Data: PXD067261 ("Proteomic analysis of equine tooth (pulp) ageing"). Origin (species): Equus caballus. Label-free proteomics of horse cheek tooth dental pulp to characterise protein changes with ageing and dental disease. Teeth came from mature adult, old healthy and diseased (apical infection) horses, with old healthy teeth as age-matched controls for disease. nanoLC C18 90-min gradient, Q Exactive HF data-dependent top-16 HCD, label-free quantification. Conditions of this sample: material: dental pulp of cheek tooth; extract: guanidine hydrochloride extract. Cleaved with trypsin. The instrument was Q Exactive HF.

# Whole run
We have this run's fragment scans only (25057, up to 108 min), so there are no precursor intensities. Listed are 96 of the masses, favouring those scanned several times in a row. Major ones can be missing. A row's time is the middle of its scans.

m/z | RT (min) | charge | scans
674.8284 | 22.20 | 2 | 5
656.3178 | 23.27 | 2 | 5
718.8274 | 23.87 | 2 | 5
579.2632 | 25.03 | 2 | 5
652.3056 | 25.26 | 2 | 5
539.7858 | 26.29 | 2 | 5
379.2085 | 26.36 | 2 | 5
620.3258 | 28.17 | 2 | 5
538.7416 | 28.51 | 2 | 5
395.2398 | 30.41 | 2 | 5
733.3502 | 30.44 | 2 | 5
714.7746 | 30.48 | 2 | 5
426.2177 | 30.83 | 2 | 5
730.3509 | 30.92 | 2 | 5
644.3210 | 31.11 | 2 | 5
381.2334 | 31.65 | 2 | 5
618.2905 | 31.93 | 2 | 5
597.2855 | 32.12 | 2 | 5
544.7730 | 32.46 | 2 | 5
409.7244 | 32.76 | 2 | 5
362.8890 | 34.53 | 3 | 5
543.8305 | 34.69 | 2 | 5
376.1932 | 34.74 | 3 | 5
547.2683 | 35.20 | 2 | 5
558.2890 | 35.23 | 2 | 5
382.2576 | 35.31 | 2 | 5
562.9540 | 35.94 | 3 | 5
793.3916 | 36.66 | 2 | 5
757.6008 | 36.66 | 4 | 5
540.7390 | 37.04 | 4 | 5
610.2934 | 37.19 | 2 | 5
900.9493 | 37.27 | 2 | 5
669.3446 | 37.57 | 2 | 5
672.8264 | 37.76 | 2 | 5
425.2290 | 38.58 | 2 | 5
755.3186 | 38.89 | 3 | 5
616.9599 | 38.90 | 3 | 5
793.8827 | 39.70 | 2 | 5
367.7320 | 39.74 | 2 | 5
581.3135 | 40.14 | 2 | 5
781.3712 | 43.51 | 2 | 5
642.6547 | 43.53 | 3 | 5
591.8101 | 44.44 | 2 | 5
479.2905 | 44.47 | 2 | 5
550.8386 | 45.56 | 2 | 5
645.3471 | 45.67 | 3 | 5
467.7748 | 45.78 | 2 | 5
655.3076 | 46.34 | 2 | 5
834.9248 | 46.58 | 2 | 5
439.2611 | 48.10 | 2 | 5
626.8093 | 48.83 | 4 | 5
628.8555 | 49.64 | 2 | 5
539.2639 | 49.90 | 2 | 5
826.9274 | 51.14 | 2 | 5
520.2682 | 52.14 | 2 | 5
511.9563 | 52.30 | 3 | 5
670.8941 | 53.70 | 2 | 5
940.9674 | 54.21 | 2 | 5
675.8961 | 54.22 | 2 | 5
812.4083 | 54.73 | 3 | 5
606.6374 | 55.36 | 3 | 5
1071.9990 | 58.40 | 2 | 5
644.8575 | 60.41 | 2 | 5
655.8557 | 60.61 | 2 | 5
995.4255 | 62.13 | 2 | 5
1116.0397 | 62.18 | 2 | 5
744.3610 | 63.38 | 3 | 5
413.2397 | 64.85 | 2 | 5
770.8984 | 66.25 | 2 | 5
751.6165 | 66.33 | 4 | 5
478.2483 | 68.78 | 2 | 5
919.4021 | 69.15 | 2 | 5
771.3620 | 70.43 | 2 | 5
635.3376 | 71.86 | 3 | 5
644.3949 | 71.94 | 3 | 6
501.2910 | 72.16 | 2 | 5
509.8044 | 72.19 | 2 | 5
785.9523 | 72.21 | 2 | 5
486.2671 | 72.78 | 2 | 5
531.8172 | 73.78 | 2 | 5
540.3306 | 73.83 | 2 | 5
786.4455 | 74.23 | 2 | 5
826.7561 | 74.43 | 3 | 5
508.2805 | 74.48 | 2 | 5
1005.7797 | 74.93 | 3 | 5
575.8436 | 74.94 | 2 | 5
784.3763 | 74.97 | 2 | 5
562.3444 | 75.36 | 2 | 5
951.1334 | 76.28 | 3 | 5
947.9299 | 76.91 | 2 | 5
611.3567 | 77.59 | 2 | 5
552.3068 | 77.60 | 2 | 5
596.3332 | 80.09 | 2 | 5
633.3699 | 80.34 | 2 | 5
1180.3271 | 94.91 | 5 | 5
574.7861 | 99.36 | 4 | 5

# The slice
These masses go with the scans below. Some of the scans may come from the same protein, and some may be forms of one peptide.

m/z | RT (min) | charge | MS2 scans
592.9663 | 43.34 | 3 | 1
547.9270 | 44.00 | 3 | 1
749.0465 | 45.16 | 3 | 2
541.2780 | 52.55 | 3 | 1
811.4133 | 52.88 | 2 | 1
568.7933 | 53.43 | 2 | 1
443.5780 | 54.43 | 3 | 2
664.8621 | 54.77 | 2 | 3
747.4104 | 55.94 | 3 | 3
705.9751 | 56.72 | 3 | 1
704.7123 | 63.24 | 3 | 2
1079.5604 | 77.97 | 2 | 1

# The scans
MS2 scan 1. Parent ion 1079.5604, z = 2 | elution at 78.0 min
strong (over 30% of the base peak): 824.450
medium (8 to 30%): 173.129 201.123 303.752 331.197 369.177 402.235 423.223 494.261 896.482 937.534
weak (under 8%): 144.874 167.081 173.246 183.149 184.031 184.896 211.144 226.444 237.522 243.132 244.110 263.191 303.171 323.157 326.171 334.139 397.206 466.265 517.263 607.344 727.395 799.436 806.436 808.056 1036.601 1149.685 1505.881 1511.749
Assignment: SLEGFLDC(+57.02)SLVLPPLDAPSK
Confidence in the match: near certain
From: Anion exchange protein (SLC4A1, Q2Z1P9)
Peak assignments:
331.197,y3
402.235,y4
517.263,y5
727.395,y7
824.450,y8
937.534,y9
1036.601,y10
1149.685,y11
201.123,b2
806.436,y8-H2O
369.177,b4-H2O
173.129,a2
183.149,internal-LP-CO
211.144,internal-LP
243.132,internal-LE
326.171,internal-PLD
334.139,internal-EGF
397.206,internal-PLDA
423.223,internal-PPLD
494.261,internal-PPLDA

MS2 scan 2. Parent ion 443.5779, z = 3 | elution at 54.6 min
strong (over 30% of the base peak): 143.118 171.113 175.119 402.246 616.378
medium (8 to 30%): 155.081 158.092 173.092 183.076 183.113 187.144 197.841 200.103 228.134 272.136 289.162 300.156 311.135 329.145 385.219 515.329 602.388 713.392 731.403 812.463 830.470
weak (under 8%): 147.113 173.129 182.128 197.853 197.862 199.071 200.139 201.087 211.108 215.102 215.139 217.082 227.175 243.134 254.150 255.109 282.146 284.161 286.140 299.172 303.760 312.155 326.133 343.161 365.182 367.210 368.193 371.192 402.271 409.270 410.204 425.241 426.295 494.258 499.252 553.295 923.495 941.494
Assignment: GLEAQVDTILNR
Confidence in the match: near certain
From: Collagen alpha-3(VI) chain (COL6A3, A0A5F5PTP6)
Peak assignments:
175.119,y1
289.162,y2
402.246,y3
515.329,y4
616.378,y5
731.403,y6
830.470,y7
171.113,b2
300.156,b3
371.192,b4
499.252,b5
158.092,y1-NH3
272.136,y2-NH3
385.219,y3-NH3
713.392,y6-H2O
812.463,y7-H2O
282.146,b3-H2O
143.118,a2
173.092,internal-EA-CO
183.076,internal-EA-H2O
187.144,internal-TI-CO
199.071,internal-DT-H2O
200.103,internal-AQ
200.139,internal-QV-CO
201.087,internal-EA
215.102,internal-VD
215.139,internal-TI
217.082,internal-DT
227.175,internal-IL
228.134,internal-QV
243.134,internal-LE
299.172,internal-AQV
311.135,internal-EAQ-H2O
329.145,internal-EAQ
343.161,internal-QVD

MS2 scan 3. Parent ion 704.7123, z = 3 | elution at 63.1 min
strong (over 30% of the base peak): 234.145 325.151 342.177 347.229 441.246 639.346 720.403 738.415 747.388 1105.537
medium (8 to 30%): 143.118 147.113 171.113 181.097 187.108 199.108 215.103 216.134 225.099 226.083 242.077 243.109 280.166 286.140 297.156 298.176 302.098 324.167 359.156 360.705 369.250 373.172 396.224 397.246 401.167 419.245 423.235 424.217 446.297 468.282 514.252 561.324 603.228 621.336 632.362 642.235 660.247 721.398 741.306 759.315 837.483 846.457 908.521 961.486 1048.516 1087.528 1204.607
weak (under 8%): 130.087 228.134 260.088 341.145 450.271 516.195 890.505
Assignment: QNVVPTVVAVGSDVDADVLSK
Confidence in the match: near certain
From: Collagen alpha-2(VI) chain (COL6A2, A0A9L0T114)
Peak assignments:
147.113,y1
234.145,y2
347.229,y3
446.297,y4
561.324,y5
632.362,y6
747.388,y7
846.457,y8
961.486,y9
1048.516,y10
1105.537,y11
1204.607,y12
243.109,b2
342.177,b3
441.246,b4
639.346,b6
738.415,b7
837.483,b8
908.521,b9
130.087,y1-NH3
216.134,y2-H2O
1087.528,y11-H2O
225.099,b2-H2O
226.083,b2-NH3
324.167,b3-H2O
325.151,b3-NH3
423.235,b4-H2O
424.217,b4-NH3
621.336,b6-H2O
720.403,b7-H2O
890.505,b9-H2O
143.118,internal-VA-CO
171.113,internal-VA
181.097,internal-PT-H2O
187.108,internal-DV-CO
199.108,internal-PT
215.103,internal-DV
228.134,internal-AVG
242.077,internal-GSD-H2O
260.088,internal-GSD
280.166,internal-VPT-H2O
286.140,internal-VDA
298.176,internal-VPT
302.098,internal-DAD
359.156,internal-VGSD
369.250,internal-VVAV
397.246,internal-VVPT
401.167,internal-DVDA
468.282,internal-PTVVA

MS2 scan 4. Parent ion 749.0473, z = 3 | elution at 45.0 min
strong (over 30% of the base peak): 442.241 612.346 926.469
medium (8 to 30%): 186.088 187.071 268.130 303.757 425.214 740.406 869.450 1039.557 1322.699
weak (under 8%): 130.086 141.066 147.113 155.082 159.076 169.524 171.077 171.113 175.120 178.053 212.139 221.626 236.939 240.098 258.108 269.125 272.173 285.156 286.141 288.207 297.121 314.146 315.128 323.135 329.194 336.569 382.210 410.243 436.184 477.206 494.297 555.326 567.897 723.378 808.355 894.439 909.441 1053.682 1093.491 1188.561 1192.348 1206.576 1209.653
Assignment: GAQGPP(+15.99)GSTGPP(+15.99)GLIGEQGIP(+15.99)GPR
Confidence in the match: likely
From: Collagen alpha-3(VI) chain (COL6A3, A0A5F5PTP6), if the peptide is right
Peak assignments:
175.120,y1
272.173,y2
329.194,y3
442.241,y4
221.626,y4^2+
555.326,y5
612.346,y6
740.406,y7
869.450,y8
926.469,y9
1039.557,y10
1209.653,y12
1322.699,y13
314.146,b4
1093.491,b13
1206.576,b14
425.214,y4-NH3
723.378,y7-NH3
909.441,y9-NH3
240.098,b3-NH3
297.121,b4-NH3
808.355,b10-H2O
1188.561,b14-H2O
141.066,internal-TG-H2O
155.082,internal-GP
159.076,internal-TG
171.077,internal-P(+15.99)G
171.113,internal-GL
186.088,internal-QG
187.071,internal-GE
258.108,internal-EQ
268.130,internal-GPP(+15.99)
315.128,internal-GEQ
494.297,internal-PP(+15.99)GLI

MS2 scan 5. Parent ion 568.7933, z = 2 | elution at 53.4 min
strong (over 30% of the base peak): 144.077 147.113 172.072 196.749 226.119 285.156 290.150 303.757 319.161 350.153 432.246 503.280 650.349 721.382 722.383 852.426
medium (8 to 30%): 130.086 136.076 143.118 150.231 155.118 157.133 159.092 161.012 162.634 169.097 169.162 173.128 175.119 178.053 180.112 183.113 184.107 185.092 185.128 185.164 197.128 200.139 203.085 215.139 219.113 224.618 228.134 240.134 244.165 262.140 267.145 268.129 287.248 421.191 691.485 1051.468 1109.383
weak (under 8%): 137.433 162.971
Assignment: NGIMAFAIGN(+0.98)K
Confidence in the match: near certain
From: Collagen alpha-3(VI) chain (COL6A3, A0A5F5PTP6)
Peak assignments:
147.113,y1
262.140,y2
319.161,y3
432.246,y4
503.280,y5
650.349,y6
721.382,y7
852.426,y8
172.072,b2
285.156,b3
130.086,y1-NH3
267.145,b3-H2O
268.129,b3-NH3
144.077,a2
157.133,internal-AI-CO
185.128,internal-AI
203.085,internal-MA
219.113,internal-AF
290.150,internal-AFA
350.153,internal-MAF
421.191,internal-MAFA

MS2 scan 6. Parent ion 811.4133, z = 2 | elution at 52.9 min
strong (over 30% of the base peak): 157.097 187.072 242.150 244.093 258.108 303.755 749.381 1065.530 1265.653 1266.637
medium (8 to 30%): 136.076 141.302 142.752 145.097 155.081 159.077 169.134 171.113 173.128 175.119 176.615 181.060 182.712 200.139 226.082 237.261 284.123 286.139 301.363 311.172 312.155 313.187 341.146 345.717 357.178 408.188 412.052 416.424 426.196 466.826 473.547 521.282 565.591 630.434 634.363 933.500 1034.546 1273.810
Assignment: ENISISSEQLAQFR
Confidence in the match: very likely
From: Carbonic anhydrase (CA1, F6ZBG0)
Peak assignments:
175.119,y1
521.282,y4
634.363,y5
1065.530,y9
1265.653,y11
244.093,b2
357.178,b3
226.082,b2-H2O
426.196,b4-H2O
313.187,internal-QLA

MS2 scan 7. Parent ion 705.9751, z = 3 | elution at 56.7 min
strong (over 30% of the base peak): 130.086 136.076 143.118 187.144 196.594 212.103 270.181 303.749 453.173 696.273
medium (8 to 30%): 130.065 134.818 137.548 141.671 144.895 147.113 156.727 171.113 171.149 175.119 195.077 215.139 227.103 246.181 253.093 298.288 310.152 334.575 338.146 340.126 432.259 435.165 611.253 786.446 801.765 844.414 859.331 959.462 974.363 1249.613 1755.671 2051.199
Assignment: (+42.01)-ASHDWGYDSPNGPEEWVK
Confidence in the match: near certain
From: Carbonic anhydrase (CA1, F6ZBG0)
Peak assignments:
147.113,y1
246.181,y2
432.259,y3
844.414,y7
338.146,b3
453.173,b4
696.273,b6
859.331,b7
974.363,b8
130.086,y1-NH3
435.165,b4-H2O
310.152,a3
212.103,internal-PN
227.103,internal-PE
253.093,internal-HD
340.126,internal-SHD
136.076,immonium Y

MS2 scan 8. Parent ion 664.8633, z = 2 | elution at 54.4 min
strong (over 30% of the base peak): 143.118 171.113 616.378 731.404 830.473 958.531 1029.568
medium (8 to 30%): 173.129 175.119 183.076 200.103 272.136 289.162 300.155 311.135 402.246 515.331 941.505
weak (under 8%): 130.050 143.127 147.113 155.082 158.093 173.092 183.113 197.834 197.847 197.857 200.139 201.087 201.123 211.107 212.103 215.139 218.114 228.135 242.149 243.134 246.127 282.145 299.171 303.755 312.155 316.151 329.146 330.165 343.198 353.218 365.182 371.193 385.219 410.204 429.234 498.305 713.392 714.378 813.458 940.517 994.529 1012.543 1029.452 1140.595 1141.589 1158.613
Same neutral mass as scan 2, in a different charge state and at about the same time. Recurring here: scan 2's b4, y1, y2, y3, y4, y5, y6 and y7.
Assignment: GLEAQVDTILNR
Confidence in the match: near certain
From: Collagen alpha-3(VI) chain (COL6A3, A0A5F5PTP6)
Peak assignments:
175.119,y1
289.162,y2
402.246,y3
515.331,y4
616.378,y5
731.404,y6
830.473,y7
958.531,y8
1029.568,y9
1158.613,y10
171.113,b2
300.155,b3
371.193,b4
158.093,y1-NH3
272.136,y2-NH3
385.219,y3-NH3
498.305,y4-NH3
713.392,y6-H2O
714.378,y6-NH3
940.517,y8-H2O
941.505,y8-NH3
1012.543,y9-NH3
1140.595,y10-H2O
1141.589,y10-NH3
282.145,b3-H2O
143.118,a2
343.198,a4
173.092,internal-EA-CO
183.076,internal-EA-H2O
200.103,internal-AQ
200.139,internal-QV-CO
201.087,internal-EA
215.139,internal-TI
228.135,internal-QV
243.134,internal-LE
299.171,internal-AQV
311.135,internal-EAQ-H2O
312.155,internal-DTI-H2O
316.151,internal-VDT
329.146,internal-EAQ
330.165,internal-DTI
429.234,internal-VDTI

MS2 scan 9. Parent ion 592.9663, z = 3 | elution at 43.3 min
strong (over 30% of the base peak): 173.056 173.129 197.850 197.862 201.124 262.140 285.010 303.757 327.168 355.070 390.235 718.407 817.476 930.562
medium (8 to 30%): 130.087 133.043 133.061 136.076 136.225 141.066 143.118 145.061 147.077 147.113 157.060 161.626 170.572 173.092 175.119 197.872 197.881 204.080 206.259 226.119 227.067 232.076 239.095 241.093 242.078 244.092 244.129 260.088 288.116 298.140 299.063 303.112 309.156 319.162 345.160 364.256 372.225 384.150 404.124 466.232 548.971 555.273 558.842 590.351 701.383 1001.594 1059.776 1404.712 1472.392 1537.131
Assignment: GDSIDQC(+57.02)ALVQSIKDK
Confidence in the match: near certain
From: Collagen alpha-3(VI) chain (COL6A3, A0A5F5PTP6)
Peak assignments:
147.113,y1
262.140,y2
390.235,y3
590.351,y5
718.407,y6
817.476,y7
930.562,y8
1001.594,y9
1404.712,y12
173.056,b2
260.088,b3
130.087,y1-NH3
244.129,y2-H2O
372.225,y3-H2O
701.383,y6-NH3
242.078,b3-H2O
145.061,a2
345.160,internal-C(+57.02)AL
404.124,internal-DQC(+57.02)
133.043,immonium C(cam)

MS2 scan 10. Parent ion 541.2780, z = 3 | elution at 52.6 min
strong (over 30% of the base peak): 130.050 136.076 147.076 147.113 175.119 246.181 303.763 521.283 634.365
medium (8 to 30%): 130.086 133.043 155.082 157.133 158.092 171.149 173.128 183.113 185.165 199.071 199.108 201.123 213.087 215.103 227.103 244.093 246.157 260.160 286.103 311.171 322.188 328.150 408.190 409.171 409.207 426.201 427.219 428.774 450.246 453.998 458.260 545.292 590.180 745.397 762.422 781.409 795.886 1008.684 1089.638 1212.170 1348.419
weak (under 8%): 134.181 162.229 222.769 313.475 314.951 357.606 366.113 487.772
The same neutral mass as scan 6, at another charge and at about the same time. The peaks in common include that scan's b2, y1, y4 and y5.
Assignment: ENISISSEQLAQFR
Confidence in the match: near certain
From: Carbonic anhydrase (CA1, F6ZBG0)
Peak assignments:
175.119,y1
322.188,y2
450.246,y3
521.283,y4
634.365,y5
762.422,y6
244.093,b2
158.092,y1-NH3
745.397,y6-NH3
426.201,b4-H2O

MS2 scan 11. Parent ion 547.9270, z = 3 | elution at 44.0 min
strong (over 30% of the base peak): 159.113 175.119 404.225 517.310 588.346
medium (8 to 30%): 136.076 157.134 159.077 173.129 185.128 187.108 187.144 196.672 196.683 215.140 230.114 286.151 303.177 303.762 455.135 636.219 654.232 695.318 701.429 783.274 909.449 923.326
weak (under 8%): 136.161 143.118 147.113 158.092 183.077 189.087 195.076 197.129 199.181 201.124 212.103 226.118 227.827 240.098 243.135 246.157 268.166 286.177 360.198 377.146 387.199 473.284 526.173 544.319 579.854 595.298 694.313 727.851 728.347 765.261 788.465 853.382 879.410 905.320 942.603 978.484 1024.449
Assignment: SVEDAQEASLALTQR, carrying an aluminium ion in place of three protons (+23.958 Da) at an undetermined site
Confidence in the match: very likely
From: Collagen alpha-3(VI) chain (COL6A3, A0A5F5PTP6)
Peak assignments:
175.119,y1
303.177,y2
404.225,y3
517.310,y4
588.346,y5
701.429,y6
788.465,y7
187.108,b2
455.135,b4
526.173,b5
654.232,b6
783.274,b7
158.092,y1-NH3
286.151,y2-NH3
387.199,y3-NH3
636.219,b6-H2O
765.261,b7-H2O
923.326,b9-H2O
159.113,a2
157.134,internal-LA-CO
159.077,internal-AS
173.129,internal-SL-CO
185.128,internal-LA
187.144,internal-LT-CO
197.129,internal-LT-H2O
201.124,internal-SL
212.103,internal-TQ-H2O
215.140,internal-LT
230.114,internal-TQ
268.166,internal-ALT-H2O
286.177,internal-ALT

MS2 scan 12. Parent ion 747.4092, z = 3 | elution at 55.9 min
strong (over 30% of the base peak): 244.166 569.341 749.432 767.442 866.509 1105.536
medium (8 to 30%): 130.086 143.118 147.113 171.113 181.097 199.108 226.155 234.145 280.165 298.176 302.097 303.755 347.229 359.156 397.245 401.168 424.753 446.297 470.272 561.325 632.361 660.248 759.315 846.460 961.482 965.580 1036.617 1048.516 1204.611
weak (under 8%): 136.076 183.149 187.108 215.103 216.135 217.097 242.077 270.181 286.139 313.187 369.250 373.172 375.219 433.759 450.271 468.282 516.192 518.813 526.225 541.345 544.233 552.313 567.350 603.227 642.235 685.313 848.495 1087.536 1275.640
Compared with scan 3, this peptide measures about 128.09 Da heavier. Recurring here: that scan's y4, y5, y6, y8, y9, y10, y11 and y12. Shifted by that mass: scan 3's b3 to 470.272 (b4 here), b4 to 569.341 (b5 here), b6 to 767.442 (b7 here), b7 to 866.509 (b8 here), b8 to 965.580 (b9 here).
Assignment: KQNVVPTVVAVGSDVDADVLSK
Confidence in the match: near certain
From: Collagen alpha-2(VI) chain (COL6A2, A0A9L0T114)
Peak assignments:
147.113,y1
234.145,y2
347.229,y3
446.297,y4
561.325,y5
632.361,y6
846.460,y8
961.482,y9
1048.516,y10
1105.536,y11
1204.611,y12
1275.640,y13
470.272,b4
569.341,b5
767.442,b7
866.509,b8
433.759,b8^2+
965.580,b9
1036.617,b10
518.813,b10^2+
130.086,y1-NH3
216.135,y2-H2O
1087.536,y11-H2O
552.313,b5-NH3
749.432,b7-H2O
375.219,b7-H2O^2+
848.495,b8-H2O
424.753,b8-H2O^2+
541.345,a5
143.118,internal-VA-CO
171.113,internal-VA
181.097,internal-PT-H2O
187.108,internal-DV-CO
199.108,internal-PT
215.103,internal-DV
270.181,internal-VVA
280.165,internal-VPT-H2O
286.139,internal-VDA
298.176,internal-VPT
302.097,internal-DAD
313.187,internal-NVV
359.156,internal-VGSD
369.250,internal-VVAV
397.245,internal-VVPT
401.168,internal-DVDA
468.282,internal-PTVVA
567.350,internal-PTVVAV

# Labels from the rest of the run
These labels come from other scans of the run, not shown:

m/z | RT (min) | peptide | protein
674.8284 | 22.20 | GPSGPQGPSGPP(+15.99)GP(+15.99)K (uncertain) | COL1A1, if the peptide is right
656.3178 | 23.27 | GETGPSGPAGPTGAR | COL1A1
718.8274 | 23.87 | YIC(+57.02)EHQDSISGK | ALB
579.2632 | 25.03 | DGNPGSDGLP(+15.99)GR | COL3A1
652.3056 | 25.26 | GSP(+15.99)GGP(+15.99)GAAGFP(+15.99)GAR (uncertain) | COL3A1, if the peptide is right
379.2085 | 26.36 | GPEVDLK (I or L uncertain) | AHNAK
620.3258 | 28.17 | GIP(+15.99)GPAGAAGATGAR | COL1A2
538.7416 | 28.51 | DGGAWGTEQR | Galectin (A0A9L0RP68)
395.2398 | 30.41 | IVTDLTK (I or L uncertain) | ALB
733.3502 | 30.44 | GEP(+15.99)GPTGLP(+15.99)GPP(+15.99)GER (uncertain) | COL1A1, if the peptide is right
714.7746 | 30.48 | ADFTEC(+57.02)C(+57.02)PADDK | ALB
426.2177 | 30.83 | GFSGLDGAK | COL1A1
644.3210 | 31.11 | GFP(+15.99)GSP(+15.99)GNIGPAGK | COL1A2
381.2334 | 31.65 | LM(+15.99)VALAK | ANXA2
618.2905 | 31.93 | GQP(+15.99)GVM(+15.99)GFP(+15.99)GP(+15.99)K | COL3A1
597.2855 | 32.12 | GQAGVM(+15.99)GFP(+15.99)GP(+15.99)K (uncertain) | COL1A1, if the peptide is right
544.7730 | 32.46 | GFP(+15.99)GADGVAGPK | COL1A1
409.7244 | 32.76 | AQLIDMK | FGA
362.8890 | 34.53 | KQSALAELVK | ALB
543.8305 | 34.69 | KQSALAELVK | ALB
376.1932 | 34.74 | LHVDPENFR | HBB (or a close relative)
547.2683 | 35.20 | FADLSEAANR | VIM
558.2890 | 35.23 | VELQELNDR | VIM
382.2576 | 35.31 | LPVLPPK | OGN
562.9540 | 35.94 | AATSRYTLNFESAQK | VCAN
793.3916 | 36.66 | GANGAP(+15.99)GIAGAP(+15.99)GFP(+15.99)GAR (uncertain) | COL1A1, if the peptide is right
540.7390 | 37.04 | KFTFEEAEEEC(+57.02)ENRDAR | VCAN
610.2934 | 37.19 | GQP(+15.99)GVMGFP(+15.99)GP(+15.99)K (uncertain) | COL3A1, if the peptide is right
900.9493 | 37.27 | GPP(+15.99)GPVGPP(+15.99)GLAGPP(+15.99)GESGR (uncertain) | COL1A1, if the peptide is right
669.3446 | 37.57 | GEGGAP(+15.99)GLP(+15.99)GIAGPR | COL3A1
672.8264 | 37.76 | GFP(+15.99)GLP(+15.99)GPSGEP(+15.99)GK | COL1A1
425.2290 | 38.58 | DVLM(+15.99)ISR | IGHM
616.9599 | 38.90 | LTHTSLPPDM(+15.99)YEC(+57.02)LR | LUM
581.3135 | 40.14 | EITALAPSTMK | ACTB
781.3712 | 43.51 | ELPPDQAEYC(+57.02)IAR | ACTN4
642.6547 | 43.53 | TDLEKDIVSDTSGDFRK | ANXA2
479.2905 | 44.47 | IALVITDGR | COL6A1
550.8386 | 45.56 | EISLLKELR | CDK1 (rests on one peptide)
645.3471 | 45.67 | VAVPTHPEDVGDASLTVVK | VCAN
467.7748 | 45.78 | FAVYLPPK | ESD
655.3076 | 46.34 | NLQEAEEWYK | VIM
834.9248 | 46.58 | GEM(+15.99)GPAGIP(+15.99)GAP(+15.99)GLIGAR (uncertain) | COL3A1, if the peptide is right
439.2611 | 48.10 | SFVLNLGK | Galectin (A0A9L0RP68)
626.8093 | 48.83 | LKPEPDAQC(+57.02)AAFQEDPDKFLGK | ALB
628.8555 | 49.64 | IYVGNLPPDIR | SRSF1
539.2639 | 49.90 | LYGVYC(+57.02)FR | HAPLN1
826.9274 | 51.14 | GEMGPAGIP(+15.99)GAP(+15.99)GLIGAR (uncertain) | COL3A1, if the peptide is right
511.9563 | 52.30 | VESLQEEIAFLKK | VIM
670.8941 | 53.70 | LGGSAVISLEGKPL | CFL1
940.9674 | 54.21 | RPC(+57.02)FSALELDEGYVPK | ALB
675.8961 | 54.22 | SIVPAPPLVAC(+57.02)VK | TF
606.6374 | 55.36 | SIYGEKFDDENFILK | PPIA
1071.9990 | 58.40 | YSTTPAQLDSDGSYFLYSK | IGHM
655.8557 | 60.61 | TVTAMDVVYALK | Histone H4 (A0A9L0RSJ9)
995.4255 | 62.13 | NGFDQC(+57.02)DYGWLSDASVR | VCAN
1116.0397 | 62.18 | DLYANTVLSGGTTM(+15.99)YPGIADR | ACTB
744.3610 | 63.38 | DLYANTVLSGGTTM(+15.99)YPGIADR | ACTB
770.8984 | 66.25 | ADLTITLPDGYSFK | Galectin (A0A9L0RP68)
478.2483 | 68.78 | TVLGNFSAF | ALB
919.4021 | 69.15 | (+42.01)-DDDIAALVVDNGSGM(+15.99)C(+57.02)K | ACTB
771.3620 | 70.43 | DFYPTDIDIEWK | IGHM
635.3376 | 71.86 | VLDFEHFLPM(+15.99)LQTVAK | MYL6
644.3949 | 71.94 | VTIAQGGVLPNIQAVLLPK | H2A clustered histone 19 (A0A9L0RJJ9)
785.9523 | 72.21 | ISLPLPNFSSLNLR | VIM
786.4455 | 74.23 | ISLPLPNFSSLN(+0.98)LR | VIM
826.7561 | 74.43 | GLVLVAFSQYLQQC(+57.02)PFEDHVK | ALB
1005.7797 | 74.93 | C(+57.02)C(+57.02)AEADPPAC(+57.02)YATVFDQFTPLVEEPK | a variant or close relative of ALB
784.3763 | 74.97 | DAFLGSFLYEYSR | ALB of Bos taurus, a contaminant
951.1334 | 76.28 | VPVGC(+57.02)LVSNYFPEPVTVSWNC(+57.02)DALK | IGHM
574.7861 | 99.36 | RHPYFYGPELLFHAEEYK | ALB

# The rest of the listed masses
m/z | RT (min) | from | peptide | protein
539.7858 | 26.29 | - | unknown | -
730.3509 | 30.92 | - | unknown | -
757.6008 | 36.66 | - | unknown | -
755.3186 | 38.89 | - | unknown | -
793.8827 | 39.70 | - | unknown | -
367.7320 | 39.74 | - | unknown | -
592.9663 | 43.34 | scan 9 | GDSIDQC(+57.02)ALVQSIKDK | COL6A3
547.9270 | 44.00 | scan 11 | SVEDAQEASLALTQR plus an aluminium ion in place of three protons (+23.958 Da), site not determined | COL6A3
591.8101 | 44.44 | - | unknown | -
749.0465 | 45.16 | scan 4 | GAQGPP(+15.99)GSTGPP(+15.99)GLIGEQGIP(+15.99)GPR (uncertain) | COL6A3, if the peptide is right
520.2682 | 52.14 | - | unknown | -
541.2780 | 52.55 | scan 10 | ENISISSEQLAQFR | CA1
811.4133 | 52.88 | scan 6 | ENISISSEQLAQFR | CA1
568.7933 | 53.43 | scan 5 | NGIMAFAIGN(+0.98)K | COL6A3
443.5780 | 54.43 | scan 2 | GLEAQVDTILNR | COL6A3
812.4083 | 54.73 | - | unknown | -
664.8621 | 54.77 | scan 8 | GLEAQVDTILNR | COL6A3
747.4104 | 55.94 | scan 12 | KQNVVPTVVAVGSDVDADVLSK | COL6A2
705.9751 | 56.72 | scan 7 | (+42.01)-ASHDWGYDSPNGPEEWVK | CA1
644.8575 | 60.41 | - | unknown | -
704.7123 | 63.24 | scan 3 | QNVVPTVVAVGSDVDADVLSK | COL6A2
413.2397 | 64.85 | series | likely a PEG-type polymer or detergent, one of a series 44.026 Da apart in neutral mass | -
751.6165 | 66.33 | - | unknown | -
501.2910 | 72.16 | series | likely a PEG-type polymer or detergent, one of a series 44.026 Da apart in neutral mass | -
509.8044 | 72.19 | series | likely a PEG-type polymer or detergent, one of a series 44.026 Da apart in neutral mass | -
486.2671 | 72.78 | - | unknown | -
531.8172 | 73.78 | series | likely a PEG-type polymer or detergent, one of a series 44.026 Da apart in neutral mass | -
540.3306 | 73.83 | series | likely a PEG-type polymer or detergent, one of a series 44.026 Da apart in neutral mass | -
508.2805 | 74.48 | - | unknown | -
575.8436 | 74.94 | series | likely a PEG-type polymer or detergent, one of a series 44.026 Da apart in neutral mass | -
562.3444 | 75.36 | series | likely a PEG-type polymer or detergent, one of a series 44.026 Da apart in neutral mass | -
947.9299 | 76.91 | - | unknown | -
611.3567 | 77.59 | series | likely a PEG-type polymer or detergent, one of a series 44.026 Da apart in neutral mass | -
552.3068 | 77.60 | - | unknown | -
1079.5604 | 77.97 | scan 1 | SLEGFLDC(+57.02)SLVLPPLDAPSK | SLC4A1
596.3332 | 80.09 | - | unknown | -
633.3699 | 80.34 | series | likely a PEG-type polymer or detergent, one of a series 44.026 Da apart in neutral mass | -
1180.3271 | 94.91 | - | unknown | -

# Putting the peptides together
- Scans 2, 5, 8, 9 and 11: 4 peptides of Collagen alpha-3(VI) chain (COL6A3, A0A5F5PTP6). These scans cover residues 681-691, 1861-1875, 1963-1974 and 2477-2492 of its 3273 residues. Scan 4 may belong here too.
- Scans 3 and 12: 2 peptides of Collagen alpha-2(VI) chain (COL6A2, A0A9L0T114). These scans cover residues 961-982 of its 1014 residues.
- Scans 6, 7 and 10: 2 peptides of Carbonic anhydrase (CA1, F6ZBG0). These scans cover residues 2-19 and 215-228 of its 261 residues.